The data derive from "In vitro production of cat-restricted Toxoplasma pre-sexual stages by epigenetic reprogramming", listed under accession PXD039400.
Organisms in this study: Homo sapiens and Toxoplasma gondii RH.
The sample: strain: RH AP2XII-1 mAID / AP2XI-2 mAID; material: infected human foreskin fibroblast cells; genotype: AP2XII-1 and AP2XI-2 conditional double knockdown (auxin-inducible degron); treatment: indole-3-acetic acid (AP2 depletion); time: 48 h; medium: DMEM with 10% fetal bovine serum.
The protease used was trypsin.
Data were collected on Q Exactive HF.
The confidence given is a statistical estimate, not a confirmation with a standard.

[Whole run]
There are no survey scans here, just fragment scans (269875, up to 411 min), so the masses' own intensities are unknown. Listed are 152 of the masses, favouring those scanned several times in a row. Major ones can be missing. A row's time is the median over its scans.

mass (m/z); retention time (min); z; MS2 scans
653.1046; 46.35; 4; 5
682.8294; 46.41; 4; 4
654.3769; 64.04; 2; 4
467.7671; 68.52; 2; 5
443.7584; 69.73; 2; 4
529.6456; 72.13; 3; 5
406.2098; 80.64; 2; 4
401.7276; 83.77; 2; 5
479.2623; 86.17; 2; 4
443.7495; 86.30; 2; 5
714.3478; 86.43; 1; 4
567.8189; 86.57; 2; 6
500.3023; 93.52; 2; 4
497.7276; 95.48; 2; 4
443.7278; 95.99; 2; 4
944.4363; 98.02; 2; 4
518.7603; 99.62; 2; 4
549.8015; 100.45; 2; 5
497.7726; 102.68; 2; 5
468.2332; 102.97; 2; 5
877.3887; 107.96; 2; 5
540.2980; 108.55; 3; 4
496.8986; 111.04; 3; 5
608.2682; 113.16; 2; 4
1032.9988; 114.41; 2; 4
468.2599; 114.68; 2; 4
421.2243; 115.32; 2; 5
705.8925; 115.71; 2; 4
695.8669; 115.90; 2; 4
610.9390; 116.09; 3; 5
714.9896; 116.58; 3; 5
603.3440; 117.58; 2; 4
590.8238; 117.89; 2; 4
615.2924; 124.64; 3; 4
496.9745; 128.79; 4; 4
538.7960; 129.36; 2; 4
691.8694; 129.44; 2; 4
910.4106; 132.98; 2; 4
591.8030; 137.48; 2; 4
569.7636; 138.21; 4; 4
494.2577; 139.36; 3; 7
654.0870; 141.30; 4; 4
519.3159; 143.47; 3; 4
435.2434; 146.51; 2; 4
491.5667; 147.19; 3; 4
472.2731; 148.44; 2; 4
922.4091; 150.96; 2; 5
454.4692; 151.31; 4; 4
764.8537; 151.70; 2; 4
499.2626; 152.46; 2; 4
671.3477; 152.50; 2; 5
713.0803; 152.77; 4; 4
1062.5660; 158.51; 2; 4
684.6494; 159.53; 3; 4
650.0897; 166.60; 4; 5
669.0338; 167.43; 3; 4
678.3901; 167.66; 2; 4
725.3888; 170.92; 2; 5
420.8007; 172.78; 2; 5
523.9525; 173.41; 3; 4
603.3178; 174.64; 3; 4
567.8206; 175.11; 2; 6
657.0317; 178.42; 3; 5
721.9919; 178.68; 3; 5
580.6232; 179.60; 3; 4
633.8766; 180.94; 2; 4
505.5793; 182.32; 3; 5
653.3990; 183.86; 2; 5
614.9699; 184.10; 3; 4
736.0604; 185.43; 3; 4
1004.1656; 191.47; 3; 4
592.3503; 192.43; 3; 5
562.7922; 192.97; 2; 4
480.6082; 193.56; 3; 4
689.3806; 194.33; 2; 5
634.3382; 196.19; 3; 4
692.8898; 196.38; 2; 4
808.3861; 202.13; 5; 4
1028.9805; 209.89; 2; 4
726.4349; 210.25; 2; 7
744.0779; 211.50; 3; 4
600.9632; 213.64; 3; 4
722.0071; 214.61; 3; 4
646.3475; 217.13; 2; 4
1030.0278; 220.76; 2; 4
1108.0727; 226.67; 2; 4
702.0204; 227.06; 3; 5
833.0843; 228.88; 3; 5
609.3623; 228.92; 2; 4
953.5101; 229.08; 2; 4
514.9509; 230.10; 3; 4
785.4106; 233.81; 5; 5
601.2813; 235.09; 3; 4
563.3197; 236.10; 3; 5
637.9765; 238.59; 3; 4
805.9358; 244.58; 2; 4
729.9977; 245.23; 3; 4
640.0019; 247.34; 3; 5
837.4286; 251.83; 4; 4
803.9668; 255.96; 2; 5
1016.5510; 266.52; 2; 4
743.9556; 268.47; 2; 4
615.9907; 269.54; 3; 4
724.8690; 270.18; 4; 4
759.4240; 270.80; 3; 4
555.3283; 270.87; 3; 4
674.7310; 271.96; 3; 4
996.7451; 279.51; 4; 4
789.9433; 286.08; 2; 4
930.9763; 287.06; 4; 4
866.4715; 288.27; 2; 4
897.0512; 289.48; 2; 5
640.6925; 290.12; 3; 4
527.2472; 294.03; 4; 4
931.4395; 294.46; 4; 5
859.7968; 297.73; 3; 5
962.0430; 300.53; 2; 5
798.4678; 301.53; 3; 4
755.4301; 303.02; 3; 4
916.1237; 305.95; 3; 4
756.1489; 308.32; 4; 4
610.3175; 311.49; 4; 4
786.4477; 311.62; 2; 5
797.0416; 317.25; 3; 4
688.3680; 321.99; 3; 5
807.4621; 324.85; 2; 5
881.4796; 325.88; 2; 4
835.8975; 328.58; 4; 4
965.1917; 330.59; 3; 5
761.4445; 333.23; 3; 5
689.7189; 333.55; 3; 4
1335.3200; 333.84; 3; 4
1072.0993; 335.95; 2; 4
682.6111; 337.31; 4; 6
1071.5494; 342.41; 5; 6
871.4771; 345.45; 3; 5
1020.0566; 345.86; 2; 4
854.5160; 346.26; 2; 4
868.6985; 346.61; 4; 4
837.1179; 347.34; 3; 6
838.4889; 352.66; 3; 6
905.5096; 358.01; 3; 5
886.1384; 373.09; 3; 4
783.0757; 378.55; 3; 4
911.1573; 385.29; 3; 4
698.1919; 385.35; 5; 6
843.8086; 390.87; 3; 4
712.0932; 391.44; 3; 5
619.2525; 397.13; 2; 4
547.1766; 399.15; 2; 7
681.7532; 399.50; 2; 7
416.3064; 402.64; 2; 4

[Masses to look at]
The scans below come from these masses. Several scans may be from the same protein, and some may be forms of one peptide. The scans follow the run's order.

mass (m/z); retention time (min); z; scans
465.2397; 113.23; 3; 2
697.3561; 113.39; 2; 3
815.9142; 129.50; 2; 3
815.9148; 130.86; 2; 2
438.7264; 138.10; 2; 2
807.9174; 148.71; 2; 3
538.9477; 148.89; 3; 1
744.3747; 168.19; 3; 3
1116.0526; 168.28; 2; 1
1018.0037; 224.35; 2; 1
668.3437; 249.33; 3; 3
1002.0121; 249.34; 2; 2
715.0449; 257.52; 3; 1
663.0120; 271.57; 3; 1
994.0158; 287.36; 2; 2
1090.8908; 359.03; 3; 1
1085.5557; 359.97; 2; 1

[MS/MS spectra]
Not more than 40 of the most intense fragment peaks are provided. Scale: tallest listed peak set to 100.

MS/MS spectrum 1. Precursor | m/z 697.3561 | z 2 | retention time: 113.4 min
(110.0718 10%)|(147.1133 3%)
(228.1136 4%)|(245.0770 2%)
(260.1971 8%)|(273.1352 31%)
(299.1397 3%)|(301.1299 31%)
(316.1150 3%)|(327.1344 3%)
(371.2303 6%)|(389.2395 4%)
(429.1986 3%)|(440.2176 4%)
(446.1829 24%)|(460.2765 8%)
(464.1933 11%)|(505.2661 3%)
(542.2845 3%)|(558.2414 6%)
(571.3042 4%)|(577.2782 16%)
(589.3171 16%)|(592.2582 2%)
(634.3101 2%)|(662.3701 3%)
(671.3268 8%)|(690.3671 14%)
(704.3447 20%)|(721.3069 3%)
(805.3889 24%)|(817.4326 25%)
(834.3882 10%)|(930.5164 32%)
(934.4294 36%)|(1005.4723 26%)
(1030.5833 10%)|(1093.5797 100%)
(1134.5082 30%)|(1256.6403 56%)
Putative IDs:
#1 HYYLLDEAELK (99%)
Peak annotations: {"imm. H": 110.0718, "y1": 147.1133, "DE internal": 245.0770, "y2": 260.1971, "a2": 273.1352, "YY-28 internal": 299.1397, "b2": 301.1299, "DEA internal": 316.1150, "YY internal": 327.1344, "y3-18": 371.2303, "y3": 389.2395, "LDEA internal": 429.1986, "YYL internal": 440.2176, "b3-18": 446.1829, "y4": 460.2765, "b3": 464.1933, "YLLD internal": 505.2661, "y5-18": 571.3042, "b4": 577.2782, "y5": 589.3171, "a5": 662.3701, "b5": 690.3671, "y6": 704.3447, "b6": 805.3889, "y7": 817.4326, "y8": 930.5164, "b7": 934.4294, "b8": 1005.4723, "y9": 1093.5797, "b9": 1134.5082, "y10": 1256.6403}

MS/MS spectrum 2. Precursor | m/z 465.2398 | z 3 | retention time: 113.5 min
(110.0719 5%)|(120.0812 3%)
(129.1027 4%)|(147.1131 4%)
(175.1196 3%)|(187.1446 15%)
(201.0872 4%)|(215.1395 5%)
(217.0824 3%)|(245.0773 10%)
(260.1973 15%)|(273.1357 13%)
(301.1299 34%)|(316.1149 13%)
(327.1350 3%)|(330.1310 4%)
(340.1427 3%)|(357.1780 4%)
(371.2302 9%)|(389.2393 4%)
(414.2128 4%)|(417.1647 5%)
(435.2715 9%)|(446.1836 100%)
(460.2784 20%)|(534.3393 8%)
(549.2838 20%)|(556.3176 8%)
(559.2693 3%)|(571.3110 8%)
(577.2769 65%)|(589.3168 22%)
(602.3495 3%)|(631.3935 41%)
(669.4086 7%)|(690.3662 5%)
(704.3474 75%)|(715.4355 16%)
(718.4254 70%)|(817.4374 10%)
The same neutral mass as scan 1, at another charge and at about the same time. Shared peaks include scan 1's b5, y1, y2, y3, y4, y5, y6 and y7.
Putative IDs:
#1 HYYLLDEAELK (99%)
Peak annotations: {"imm. H": 110.0719, "y1-18": 129.1027, "y1": 147.1131, "EA internal": 201.0872, "DE-28 internal": 217.0824, "DE internal": 245.0773, "y2": 260.1973, "a2": 273.1357, "b2": 301.1299, "DEA internal": 316.1149, "YY internal": 327.1350, "EAE internal": 330.1310, "y3-18": 371.2302, "y3": 389.2393, "b3-18": 446.1836, "y4": 460.2784, "a4": 549.2838, "b4-18": 559.2693, "y5-18": 571.3110, "b4": 577.2769, "y5": 589.3168, "b5": 690.3662, "y6": 704.3474, "y7": 817.4374}

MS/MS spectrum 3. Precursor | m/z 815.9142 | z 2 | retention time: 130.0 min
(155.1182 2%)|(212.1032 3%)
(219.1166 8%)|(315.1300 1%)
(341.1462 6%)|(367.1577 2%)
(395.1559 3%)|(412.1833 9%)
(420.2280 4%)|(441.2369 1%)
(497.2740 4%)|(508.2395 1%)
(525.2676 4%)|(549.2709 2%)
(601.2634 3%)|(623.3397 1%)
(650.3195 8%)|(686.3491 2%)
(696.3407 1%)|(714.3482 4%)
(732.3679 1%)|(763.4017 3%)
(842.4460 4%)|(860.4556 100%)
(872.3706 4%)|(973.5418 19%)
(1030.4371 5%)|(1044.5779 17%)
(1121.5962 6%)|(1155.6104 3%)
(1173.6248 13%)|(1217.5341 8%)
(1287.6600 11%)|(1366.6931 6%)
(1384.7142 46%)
Putative IDs:
#1 M(ox)VPNEALPLTEC(cam)LK (99%)
Peak annotations: {"PN internal": 212.1032, "a2": 219.1166, "NEA internal": 315.1300, "PNE internal": 341.1462, "PNEA internal": 412.1833, "y3": 420.2280, "PLTE internal": 441.2369, "PNEAL internal": 525.2676, "y4": 549.2709, "PLTEC(cam) internal": 601.2634, "y5": 650.3195, "PLTEC(cam)L internal": 714.3482, "y6": 763.4017, "y7-18": 842.4460, "y7": 860.4556, "y8": 973.5418, "y9": 1044.5779, "y10-18": 1155.6104, "y10": 1173.6248, "y11": 1287.6600, "y12-18": 1366.6931, "y12": 1384.7142}

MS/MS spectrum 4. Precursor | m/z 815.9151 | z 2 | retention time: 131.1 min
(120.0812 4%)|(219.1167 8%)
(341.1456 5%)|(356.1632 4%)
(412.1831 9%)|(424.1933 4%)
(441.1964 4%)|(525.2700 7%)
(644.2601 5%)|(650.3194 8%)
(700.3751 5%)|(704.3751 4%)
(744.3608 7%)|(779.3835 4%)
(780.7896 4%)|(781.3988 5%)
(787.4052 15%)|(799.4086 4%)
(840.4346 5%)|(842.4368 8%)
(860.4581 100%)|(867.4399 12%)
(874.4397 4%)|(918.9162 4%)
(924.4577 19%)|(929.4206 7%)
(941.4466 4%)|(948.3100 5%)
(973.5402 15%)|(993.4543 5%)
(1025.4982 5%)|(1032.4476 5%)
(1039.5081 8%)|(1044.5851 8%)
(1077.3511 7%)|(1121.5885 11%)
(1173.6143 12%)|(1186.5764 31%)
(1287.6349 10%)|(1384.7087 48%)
Same precursor as scan 3. Recurring here: scan 3's y5, y7, y8, y9, y10 and y12.
Putative IDs:
#1 M(ox)VPNEALPLTEC(cam)LK (90%)
Peak annotations: {"a2": 219.1167, "PNE internal": 341.1456, "PNEA internal": 412.1831, "PNEAL internal": 525.2700, "y5": 650.3194, "y7-18": 842.4368, "y7": 860.4581, "y8": 973.5402, "y9": 1044.5851, "y10": 1173.6143, "y12": 1384.7087}

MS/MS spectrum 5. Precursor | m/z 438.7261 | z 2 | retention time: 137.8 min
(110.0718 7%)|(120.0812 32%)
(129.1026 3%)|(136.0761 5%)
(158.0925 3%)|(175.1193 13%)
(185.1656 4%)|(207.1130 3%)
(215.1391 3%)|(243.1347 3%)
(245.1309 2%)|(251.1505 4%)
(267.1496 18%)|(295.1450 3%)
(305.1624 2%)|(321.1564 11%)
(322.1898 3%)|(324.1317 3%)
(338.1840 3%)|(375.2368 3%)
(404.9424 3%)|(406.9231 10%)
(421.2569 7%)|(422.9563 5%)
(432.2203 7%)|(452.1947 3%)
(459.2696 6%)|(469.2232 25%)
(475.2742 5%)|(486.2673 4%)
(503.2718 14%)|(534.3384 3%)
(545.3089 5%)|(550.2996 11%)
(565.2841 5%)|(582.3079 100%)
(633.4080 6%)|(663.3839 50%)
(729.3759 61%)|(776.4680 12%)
Putative IDs:
#1 FPPC(cam)LSR (40%)
#2 another sequence or form (60%)
Peak annotations: {"imm. F": 120.0812, "y1-17": 158.0925, "y1": 175.1193, "b2": 245.1309, "y3": 375.2368, "y6": 729.3759}

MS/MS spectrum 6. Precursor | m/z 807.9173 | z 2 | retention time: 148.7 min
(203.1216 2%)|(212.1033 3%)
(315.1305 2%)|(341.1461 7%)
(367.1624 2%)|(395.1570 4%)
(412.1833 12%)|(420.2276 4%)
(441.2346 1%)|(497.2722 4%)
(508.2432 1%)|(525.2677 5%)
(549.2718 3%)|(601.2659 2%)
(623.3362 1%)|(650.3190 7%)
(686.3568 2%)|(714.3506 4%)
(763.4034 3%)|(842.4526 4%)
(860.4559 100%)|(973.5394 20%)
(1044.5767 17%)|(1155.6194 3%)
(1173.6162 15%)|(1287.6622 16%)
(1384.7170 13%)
Relative to scan 3, the neutral mass is about 15.99 Da lighter. Shared peaks include scan 3's y5, y6, y7, y8, y9, y10, y11 and y12.
Putative IDs:
#1 MVPNEALPLTEC(cam)LK (99%)
Peak annotations: {"a2": 203.1216, "PN internal": 212.1033, "NEA internal": 315.1305, "PNE internal": 341.1461, "PNEA internal": 412.1833, "y3": 420.2276, "PLTE internal": 441.2346, "PNEAL internal": 525.2677, "y4": 549.2718, "PLTEC(cam) internal": 601.2659, "y5": 650.3190, "PLTEC(cam)L internal": 714.3506, "y6": 763.4034, "y7-18": 842.4526, "y7": 860.4559, "y8": 973.5394, "y9": 1044.5767, "y10-18": 1155.6194, "y10": 1173.6162, "y11": 1287.6622, "y12": 1384.7170}

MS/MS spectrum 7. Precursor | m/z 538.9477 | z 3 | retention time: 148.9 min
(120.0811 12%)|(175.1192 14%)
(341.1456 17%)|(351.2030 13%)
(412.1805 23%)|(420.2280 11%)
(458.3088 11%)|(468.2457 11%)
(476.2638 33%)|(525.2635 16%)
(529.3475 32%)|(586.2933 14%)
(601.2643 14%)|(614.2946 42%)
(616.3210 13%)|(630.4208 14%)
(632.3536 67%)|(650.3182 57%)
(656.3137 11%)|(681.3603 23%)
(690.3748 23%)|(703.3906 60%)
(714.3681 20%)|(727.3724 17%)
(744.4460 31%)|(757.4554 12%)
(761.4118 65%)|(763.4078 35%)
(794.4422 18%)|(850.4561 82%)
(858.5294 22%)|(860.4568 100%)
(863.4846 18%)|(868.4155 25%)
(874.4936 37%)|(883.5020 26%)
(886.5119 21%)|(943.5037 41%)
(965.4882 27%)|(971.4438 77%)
The same neutral mass as scan 6, in a different charge state and at about the same time. The peaks in common include that scan's y3, y5, y6 and y7.
Putative IDs:
#1 MVPNEALPLTEC(cam)LK (90%)
Peak annotations: {"y3": 420.2280, "y5": 650.3182, "y6": 763.4078, "y7": 860.4568}

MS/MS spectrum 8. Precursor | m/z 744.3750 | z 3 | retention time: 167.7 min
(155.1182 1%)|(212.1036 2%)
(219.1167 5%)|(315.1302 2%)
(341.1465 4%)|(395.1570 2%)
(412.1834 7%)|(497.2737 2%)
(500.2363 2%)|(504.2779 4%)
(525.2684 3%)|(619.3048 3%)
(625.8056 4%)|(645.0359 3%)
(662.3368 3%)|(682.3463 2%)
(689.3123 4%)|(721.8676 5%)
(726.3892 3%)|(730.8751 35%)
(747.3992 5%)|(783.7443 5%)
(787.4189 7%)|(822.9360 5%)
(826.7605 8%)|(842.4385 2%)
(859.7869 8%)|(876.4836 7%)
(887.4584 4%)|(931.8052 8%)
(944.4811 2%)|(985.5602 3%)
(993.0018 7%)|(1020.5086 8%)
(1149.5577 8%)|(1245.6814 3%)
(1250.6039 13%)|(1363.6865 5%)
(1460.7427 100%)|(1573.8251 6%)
Compared with scan 4, this peptide measures about 600.29 Da heavier. Moved by the same mass: scan 4's y5 to 1250.6039 (y10 here), y7 to 1460.7427 (y12 here), y8 to 1573.8251 (y13 here).
Putative IDs:
#1 M(ox)VPNEALPLTEC(cam)LKDTVER (99%)
Peak annotations: {"PN internal": 212.1036, "a2": 219.1167, "NEA internal": 315.1302, "PNE internal": 341.1465, "PNEA internal": 412.1834, "y4": 504.2779, "PNEAL internal": 525.2684, "y5": 619.3048, "y10^2+": 625.8056, "y17^3+": 662.3368, "y11^2+": 682.3463, "y12-18^2+": 721.8676, "y12^2+": 730.8751, "y6": 747.3992, "y13^2+": 787.4189, "y14^2+": 822.9360, "y15^2+": 887.4584, "y16^2+": 944.4811, "y17^2+": 993.0018, "y8": 1020.5086, "y9": 1149.5577, "y10": 1250.6039, "y11": 1363.6865, "y12": 1460.7427, "y13": 1573.8251}

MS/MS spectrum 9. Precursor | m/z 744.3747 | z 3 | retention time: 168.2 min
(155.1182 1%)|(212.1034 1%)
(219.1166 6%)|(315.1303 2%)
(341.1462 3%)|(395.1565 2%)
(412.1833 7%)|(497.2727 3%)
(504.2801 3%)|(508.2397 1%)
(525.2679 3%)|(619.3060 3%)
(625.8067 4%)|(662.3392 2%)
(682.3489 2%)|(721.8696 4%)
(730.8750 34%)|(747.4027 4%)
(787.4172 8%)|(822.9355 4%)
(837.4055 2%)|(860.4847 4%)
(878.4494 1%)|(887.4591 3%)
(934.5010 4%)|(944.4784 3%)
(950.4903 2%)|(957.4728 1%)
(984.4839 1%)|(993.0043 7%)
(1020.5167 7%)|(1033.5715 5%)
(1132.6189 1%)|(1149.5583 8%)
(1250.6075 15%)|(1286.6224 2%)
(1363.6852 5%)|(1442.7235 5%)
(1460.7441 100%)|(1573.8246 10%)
The same precursor as scan 8. Shared peaks include scan 8's y12^2+, y13, y13^2+, y14^2+, y15^2+, y16^2+, y17^2+ and y17^3+.
Putative IDs:
#1 M(ox)VPNEALPLTEC(cam)LKDTVER (99%)
Peak annotations: {"PN internal": 212.1034, "a2": 219.1166, "NEA internal": 315.1303, "PNE internal": 341.1462, "PNEA internal": 412.1833, "y4": 504.2801, "PNEAL internal": 525.2679, "y5": 619.3060, "y10^2+": 625.8067, "y17^3+": 662.3392, "y11^2+": 682.3489, "y12-18^2+": 721.8696, "y12^2+": 730.8750, "y6": 747.4027, "y13^2+": 787.4172, "y14^2+": 822.9355, "y7": 860.4847, "y15-18^2+": 878.4494, "y15^2+": 887.4591, "y16^2+": 944.4784, "y17-17^2+": 984.4839, "y17^2+": 993.0043, "y8": 1020.5167, "y9": 1149.5583, "y10": 1250.6075, "y11": 1363.6852, "y12-18": 1442.7235, "y12": 1460.7441, "y13": 1573.8246}

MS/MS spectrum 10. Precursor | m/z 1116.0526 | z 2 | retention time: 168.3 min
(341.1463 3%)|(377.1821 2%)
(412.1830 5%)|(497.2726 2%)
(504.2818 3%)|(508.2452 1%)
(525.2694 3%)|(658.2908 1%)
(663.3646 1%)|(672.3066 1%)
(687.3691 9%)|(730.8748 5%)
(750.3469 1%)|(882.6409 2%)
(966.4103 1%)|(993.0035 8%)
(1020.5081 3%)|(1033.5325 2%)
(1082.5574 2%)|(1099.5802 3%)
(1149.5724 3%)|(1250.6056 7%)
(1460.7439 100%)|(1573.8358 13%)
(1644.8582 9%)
The same neutral mass as scan 9, in a different charge state and at about the same time. Shared peaks include scan 9's y4, y8, y9, y10, y12, y12^2+, y13 and y17^2+.
Putative IDs:
#1 M(ox)VPNEALPLTEC(cam)LKDTVER (90%)
Peak annotations: {"PNE internal": 341.1463, "PNEA internal": 412.1830, "y4": 504.2818, "PNEAL internal": 525.2694, "b6": 658.2908, "y12^2+": 730.8748, "y17^2+": 993.0035, "y8": 1020.5081, "y18-18^2+": 1033.5325, "b10": 1082.5574, "y9": 1149.5724, "y10": 1250.6056, "y12": 1460.7439, "y13": 1573.8358, "y14": 1644.8582}

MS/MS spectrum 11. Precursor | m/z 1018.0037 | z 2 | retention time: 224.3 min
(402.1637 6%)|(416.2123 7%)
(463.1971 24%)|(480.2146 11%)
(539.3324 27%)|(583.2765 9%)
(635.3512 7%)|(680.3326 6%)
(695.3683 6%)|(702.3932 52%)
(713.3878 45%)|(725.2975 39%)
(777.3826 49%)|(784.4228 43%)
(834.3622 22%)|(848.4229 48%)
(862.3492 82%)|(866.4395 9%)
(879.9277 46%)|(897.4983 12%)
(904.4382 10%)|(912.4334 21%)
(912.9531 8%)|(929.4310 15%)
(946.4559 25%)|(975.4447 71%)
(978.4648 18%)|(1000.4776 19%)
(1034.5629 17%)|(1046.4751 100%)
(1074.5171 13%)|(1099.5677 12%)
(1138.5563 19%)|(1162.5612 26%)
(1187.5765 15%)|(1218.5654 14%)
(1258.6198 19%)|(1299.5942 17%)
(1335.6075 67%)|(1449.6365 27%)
Putative IDs:
#1 VLPFW(diox)FDHIAPSIM(ox)EGK (35%)
#2 another sequence or form (65%)
Peak annotations: {"y4": 480.2146, "y6": 680.3326, "y7-64": 713.3878, "y7": 777.3826, "y8-64": 784.4228, "y8": 848.4229, "y10-64": 1034.5629, "b8": 1074.5171, "b9": 1187.5765, "b10": 1258.6198}

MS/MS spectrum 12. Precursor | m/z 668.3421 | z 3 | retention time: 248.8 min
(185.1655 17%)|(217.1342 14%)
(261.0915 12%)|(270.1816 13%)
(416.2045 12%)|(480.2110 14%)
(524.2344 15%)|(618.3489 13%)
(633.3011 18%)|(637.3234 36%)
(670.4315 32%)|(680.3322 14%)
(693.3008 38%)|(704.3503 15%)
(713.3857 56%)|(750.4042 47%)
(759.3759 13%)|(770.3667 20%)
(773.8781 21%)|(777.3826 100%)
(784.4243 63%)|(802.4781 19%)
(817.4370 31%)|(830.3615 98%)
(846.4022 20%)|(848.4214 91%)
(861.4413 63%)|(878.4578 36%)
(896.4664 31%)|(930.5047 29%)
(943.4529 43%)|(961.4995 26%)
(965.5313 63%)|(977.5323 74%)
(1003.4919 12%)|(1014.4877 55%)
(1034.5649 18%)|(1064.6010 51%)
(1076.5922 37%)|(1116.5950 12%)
Putative IDs:
#1 VLPFWFDHIAPSIM(ox)EGK (90%)
Peak annotations: {"a2": 185.1655, "y8-17^2+": 416.2045, "y4": 480.2110, "y6": 680.3322, "PFWFD internal": 693.3008, "y7-64": 713.3857, "y7-18": 759.3759, "y13^2+": 773.8781, "y7": 777.3826, "y8-64": 784.4243, "PFWFDH internal": 830.3615, "y8": 848.4214, "y16-18^2+": 943.4529, "y9": 961.4995, "y10-64": 1034.5649}
Another precursor seems to contribute: GLVVYALESLAAK (2+, m/z 667.39): b3 270.1816, y6 618.3489, y9 965.5313, y10 1064.6010

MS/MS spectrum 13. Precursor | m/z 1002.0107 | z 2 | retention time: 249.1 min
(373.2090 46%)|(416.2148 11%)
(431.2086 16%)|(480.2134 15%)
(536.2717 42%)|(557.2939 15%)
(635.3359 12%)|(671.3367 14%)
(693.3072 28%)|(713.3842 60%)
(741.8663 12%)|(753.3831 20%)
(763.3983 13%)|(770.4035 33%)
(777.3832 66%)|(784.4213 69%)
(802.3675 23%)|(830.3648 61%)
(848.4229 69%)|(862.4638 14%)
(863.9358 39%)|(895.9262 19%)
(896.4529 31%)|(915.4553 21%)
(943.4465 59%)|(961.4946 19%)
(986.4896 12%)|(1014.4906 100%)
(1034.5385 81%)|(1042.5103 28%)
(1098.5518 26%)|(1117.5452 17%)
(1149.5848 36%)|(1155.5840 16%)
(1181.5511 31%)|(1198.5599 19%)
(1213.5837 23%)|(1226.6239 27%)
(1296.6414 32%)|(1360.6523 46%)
The same neutral mass as scan 12, at another charge and at about the same time. Shared peaks include that scan's y4, y7, y8 and y9.
Putative IDs:
#1 VLPFWFDHIAPSIM(ox)EGK (99%)
Peak annotations: {"y4-64": 416.2148, "PFW internal": 431.2086, "y4": 480.2134, "y7-64": 713.3842, "y7": 777.3832, "y8-64": 784.4213, "y8": 848.4229, "y15^2+": 895.9262, "y9": 961.4946, "b8": 1042.5103, "y10": 1098.5518, "y11-64": 1149.5848, "b9": 1155.5840, "y11": 1213.5837, "b10": 1226.6239, "y12": 1360.6523}
Another precursor seems to contribute: TIENVNVIISTYNDELM(ox)GDVQVYPEK (3+, m/z 1000.49): y3 373.2090, y4 536.2717, b5 557.2939, y5 635.3359, b6 671.3367, y6 763.3983, b7 770.4035, y7 862.4638, y10 1181.5511

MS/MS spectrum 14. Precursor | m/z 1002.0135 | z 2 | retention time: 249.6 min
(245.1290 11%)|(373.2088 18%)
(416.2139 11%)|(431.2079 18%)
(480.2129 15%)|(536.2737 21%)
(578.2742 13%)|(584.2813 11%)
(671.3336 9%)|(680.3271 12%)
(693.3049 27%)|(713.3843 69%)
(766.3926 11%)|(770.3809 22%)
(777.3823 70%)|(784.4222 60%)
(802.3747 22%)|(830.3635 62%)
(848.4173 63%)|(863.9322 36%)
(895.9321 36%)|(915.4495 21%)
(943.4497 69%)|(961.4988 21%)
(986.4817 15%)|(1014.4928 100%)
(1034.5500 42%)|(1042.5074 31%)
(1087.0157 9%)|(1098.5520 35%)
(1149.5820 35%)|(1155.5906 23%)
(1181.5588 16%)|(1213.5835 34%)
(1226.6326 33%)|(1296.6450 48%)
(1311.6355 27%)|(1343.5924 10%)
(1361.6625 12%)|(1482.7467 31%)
Same precursor as scan 13. The peaks in common include scan 13's b10, y4, y7, y8, y9, y10, y11 and y15^2+.
Putative IDs:
#1 VLPFWFDHIAPSIM(ox)EGK (99%)
Peak annotations: {"y4-64": 416.2139, "PFW internal": 431.2079, "y4": 480.2129, "PFWF internal": 578.2742, "y6": 680.3271, "PFWFD internal": 693.3049, "y7-64": 713.3843, "y7": 777.3823, "y8-64": 784.4222, "PFWFDH internal": 830.3635, "y8": 848.4173, "y15-64^2+": 863.9322, "y15^2+": 895.9321, "y9": 961.4988, "b8": 1042.5074, "y10": 1098.5520, "y11-64": 1149.5820, "b9": 1155.5906, "y11": 1213.5835, "b10": 1226.6326}

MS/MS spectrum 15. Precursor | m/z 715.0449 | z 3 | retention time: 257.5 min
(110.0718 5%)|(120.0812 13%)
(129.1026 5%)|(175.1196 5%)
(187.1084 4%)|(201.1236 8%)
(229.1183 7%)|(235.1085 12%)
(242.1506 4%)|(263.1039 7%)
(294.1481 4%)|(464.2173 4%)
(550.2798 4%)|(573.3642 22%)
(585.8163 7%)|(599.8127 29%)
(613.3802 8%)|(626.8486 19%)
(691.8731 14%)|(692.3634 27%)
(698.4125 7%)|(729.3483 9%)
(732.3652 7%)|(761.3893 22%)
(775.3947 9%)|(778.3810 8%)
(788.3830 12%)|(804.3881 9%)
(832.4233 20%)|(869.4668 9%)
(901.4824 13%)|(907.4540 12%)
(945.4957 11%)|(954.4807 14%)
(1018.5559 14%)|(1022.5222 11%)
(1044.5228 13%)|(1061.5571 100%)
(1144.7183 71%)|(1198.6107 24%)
Putative IDs:
#1 RVLPFWFDHIAPSIMEGK (90%)
Peak annotations: {"imm. H": 110.0718, "imm. F": 120.0812, "y1-18": 129.1026, "y2-17": 187.1084, "SI internal": 201.1236, "FD-28 internal": 235.1085, "FD internal": 263.1039, "y4": 464.2173, "b9^2+": 599.8127, "b5": 613.3802, "b11^2+": 691.8731, "y7": 761.3893, "b13-17^2+": 775.3947, "y8": 832.4233, "y9": 945.4957, "b8-17": 1044.5228, "b8": 1061.5571, "b9": 1198.6107}

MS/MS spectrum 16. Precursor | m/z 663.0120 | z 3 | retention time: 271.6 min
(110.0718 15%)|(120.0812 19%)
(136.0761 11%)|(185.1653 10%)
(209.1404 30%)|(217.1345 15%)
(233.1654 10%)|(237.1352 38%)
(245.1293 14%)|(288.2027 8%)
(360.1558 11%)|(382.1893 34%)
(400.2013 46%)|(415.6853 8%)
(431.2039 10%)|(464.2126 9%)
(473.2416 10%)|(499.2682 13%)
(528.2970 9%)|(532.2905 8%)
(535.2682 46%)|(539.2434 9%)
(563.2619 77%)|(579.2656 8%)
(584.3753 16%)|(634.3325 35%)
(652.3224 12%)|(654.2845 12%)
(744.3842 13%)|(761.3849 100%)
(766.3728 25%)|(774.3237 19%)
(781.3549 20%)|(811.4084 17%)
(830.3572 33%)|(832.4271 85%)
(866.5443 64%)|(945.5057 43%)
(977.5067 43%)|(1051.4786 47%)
Against scan 12, this peptide measures about 15.99 Da lighter. Moved by the same mass: that scan's y4 to 464.2126, y7 to 761.3849, y8 to 832.4271, y9 to 945.5057.
Putative IDs:
#1 VLPFWFDHIAPSIMEGK (90%)
Peak annotations: {"imm. H": 110.0718, "imm. F": 120.0812, "a2": 185.1653, "y4": 464.2126, "y7": 761.3849, "PFWFDH internal": 830.3572, "y8": 832.4271, "y9": 945.5057}

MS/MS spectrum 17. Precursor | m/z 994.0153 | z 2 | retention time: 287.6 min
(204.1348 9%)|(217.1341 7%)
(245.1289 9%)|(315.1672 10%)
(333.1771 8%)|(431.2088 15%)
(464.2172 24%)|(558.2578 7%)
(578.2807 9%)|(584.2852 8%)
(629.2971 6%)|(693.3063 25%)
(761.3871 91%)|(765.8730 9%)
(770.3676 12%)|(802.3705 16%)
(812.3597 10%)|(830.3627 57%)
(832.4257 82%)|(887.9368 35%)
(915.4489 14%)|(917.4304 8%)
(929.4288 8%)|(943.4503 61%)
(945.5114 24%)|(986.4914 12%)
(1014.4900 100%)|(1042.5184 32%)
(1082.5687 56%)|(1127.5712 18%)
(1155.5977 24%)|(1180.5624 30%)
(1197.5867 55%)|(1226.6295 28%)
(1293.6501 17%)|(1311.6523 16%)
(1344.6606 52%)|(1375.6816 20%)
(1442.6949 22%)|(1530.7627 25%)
The same neutral mass as scan 16, in a different charge state, but 16 min later. Recurring here: that scan's y4, y7, y8 and y9.
Putative IDs:
#1 VLPFWFDHIAPSIMEGK (99%)
Peak annotations: {"y2": 204.1348, "PF-28 internal": 217.1341, "PF internal": 245.1289, "y3-18": 315.1672, "y3": 333.1771, "PFW internal": 431.2088, "y4": 464.2172, "PSIME internal": 558.2578, "PFWF internal": 578.2807, "PFWFD internal": 693.3063, "y7": 761.3871, "y13^2+": 765.8730, "PFWFDH internal": 830.3627, "y8": 832.4257, "y15^2+": 887.9368, "y9": 945.5114, "b8": 1042.5184, "y10": 1082.5687, "b9": 1155.5977, "y11-17": 1180.5624, "y11": 1197.5867, "b10": 1226.6295, "y12": 1344.6606}

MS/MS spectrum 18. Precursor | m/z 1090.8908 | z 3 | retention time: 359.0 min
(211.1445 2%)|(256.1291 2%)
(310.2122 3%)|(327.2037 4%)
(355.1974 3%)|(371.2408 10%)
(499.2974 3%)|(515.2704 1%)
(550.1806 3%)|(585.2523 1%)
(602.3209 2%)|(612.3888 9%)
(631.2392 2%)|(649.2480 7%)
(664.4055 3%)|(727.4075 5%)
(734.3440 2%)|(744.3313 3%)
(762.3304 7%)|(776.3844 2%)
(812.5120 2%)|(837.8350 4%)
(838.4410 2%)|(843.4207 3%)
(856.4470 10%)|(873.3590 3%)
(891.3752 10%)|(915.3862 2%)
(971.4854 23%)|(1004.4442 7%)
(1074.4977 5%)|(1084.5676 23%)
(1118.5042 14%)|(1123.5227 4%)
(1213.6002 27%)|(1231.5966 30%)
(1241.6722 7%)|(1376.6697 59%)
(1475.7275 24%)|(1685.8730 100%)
Putative IDs:
#1 M(ox)SDEAVLELNIPTGVPLVYELDEDLQPVR (99%)
Peak annotations: {"IP internal": 211.1445, "PTG internal": 256.1291, "VPL internal": 310.2122, "y6-18^2+": 355.1974, "y3": 371.2408, "y4": 499.2974, "b5": 550.1806, "b6-64": 585.2523, "PLVYE internal": 602.3209, "y5": 612.3888, "b6-18": 631.2392, "b6": 649.2480, "y6": 727.4075, "b7-18": 744.3313, "b7": 762.3304, "y7-18": 838.4410, "y7": 856.4470, "b8-18": 873.3590, "b8": 891.3752, "y8": 971.4854, "b9": 1004.4442, "y9": 1084.5676, "b10": 1118.5042, "y10": 1213.6002, "b11": 1231.5966, "y11": 1376.6697, "y12": 1475.7275, "y14": 1685.8730}

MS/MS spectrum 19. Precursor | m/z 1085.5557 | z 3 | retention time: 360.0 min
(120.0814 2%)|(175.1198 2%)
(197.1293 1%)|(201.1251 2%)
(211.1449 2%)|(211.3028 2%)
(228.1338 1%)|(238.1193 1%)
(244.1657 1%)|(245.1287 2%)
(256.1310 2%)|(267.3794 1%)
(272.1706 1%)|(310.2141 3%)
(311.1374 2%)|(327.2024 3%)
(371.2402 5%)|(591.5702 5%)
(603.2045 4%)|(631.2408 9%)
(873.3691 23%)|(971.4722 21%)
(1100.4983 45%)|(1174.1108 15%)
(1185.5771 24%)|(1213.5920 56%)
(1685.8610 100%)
Relative to scan 18, the neutral mass is about 16.01 Da lighter. Recurring here: that scan's y3, y8, y10 and y14.
Putative IDs:
#1 MSDEAVLELNIPTGVPLVYELDEDLQPVR (60%)
#2 another sequence or form (40%)
Peak annotations: {"y1": 175.1198, "LN internal": 228.1338, "y3": 371.2402, "y8": 971.4722, "y10": 1213.5920, "y14": 1685.8610}

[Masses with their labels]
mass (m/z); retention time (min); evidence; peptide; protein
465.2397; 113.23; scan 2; HYYLLDEAELK; Phosphoglycerate mutase (A0A125YK30)
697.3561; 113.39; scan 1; HYYLLDEAELK; Phosphoglycerate mutase (A0A125YK30)
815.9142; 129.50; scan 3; M(ox)VPNEALPLTEC(cam)LK; Phosphoglycerate mutase (A0A125YK30)
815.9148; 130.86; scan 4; M(ox)VPNEALPLTEC(cam)LK; Phosphoglycerate mutase (A0A125YK30)
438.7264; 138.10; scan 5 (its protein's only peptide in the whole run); FPPC(cam)LSR (only a guess); CYP4X1, if the peptide is right (rests on one peptide)
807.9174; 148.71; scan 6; MVPNEALPLTEC(cam)LK; Phosphoglycerate mutase (A0A125YK30)
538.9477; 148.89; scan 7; MVPNEALPLTEC(cam)LK; Phosphoglycerate mutase (A0A125YK30)
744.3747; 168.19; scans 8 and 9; M(ox)VPNEALPLTEC(cam)LKDTVER; Phosphoglycerate mutase (A0A125YK30)
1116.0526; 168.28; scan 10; M(ox)VPNEALPLTEC(cam)LKDTVER; Phosphoglycerate mutase (A0A125YK30)
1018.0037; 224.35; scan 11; VLPFW(diox)FDHIAPSIM(ox)EGK (only a guess); Phosphoglycerate mutase (A0A125YK30), if the peptide is right
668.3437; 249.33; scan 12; VLPFWFDHIAPSIM(ox)EGK; Phosphoglycerate mutase (A0A125YK30)
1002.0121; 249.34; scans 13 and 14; VLPFWFDHIAPSIM(ox)EGK; Phosphoglycerate mutase (A0A125YK30)
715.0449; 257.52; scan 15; RVLPFWFDHIAPSIMEGK; Phosphoglycerate mutase (A0A125YK30)
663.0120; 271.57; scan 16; VLPFWFDHIAPSIMEGK; Phosphoglycerate mutase (A0A125YK30)
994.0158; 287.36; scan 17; VLPFWFDHIAPSIMEGK; Phosphoglycerate mutase (A0A125YK30)
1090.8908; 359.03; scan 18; M(ox)SDEAVLELNIPTGVPLVYELDEDLQPVR; Phosphoglycerate mutase (A0A125YK30)
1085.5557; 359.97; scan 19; MSDEAVLELNIPTGVPLVYELDEDLQPVR (uncertain); Phosphoglycerate mutase (A0A125YK30), if the peptide is right

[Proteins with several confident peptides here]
- Scans 1, 2, 3, 4, 6, 7, 8, 9, 10, 12, 13, 14, 15, 16, 17 and 18: 6 peptides of Phosphoglycerate mutase (TGVEG_297060, A0A125YK30, Toxoplasma gondii). These scans cover residues 231-266 and 287-326 of its 339 residues. Scans 11 and 19 may belong here too.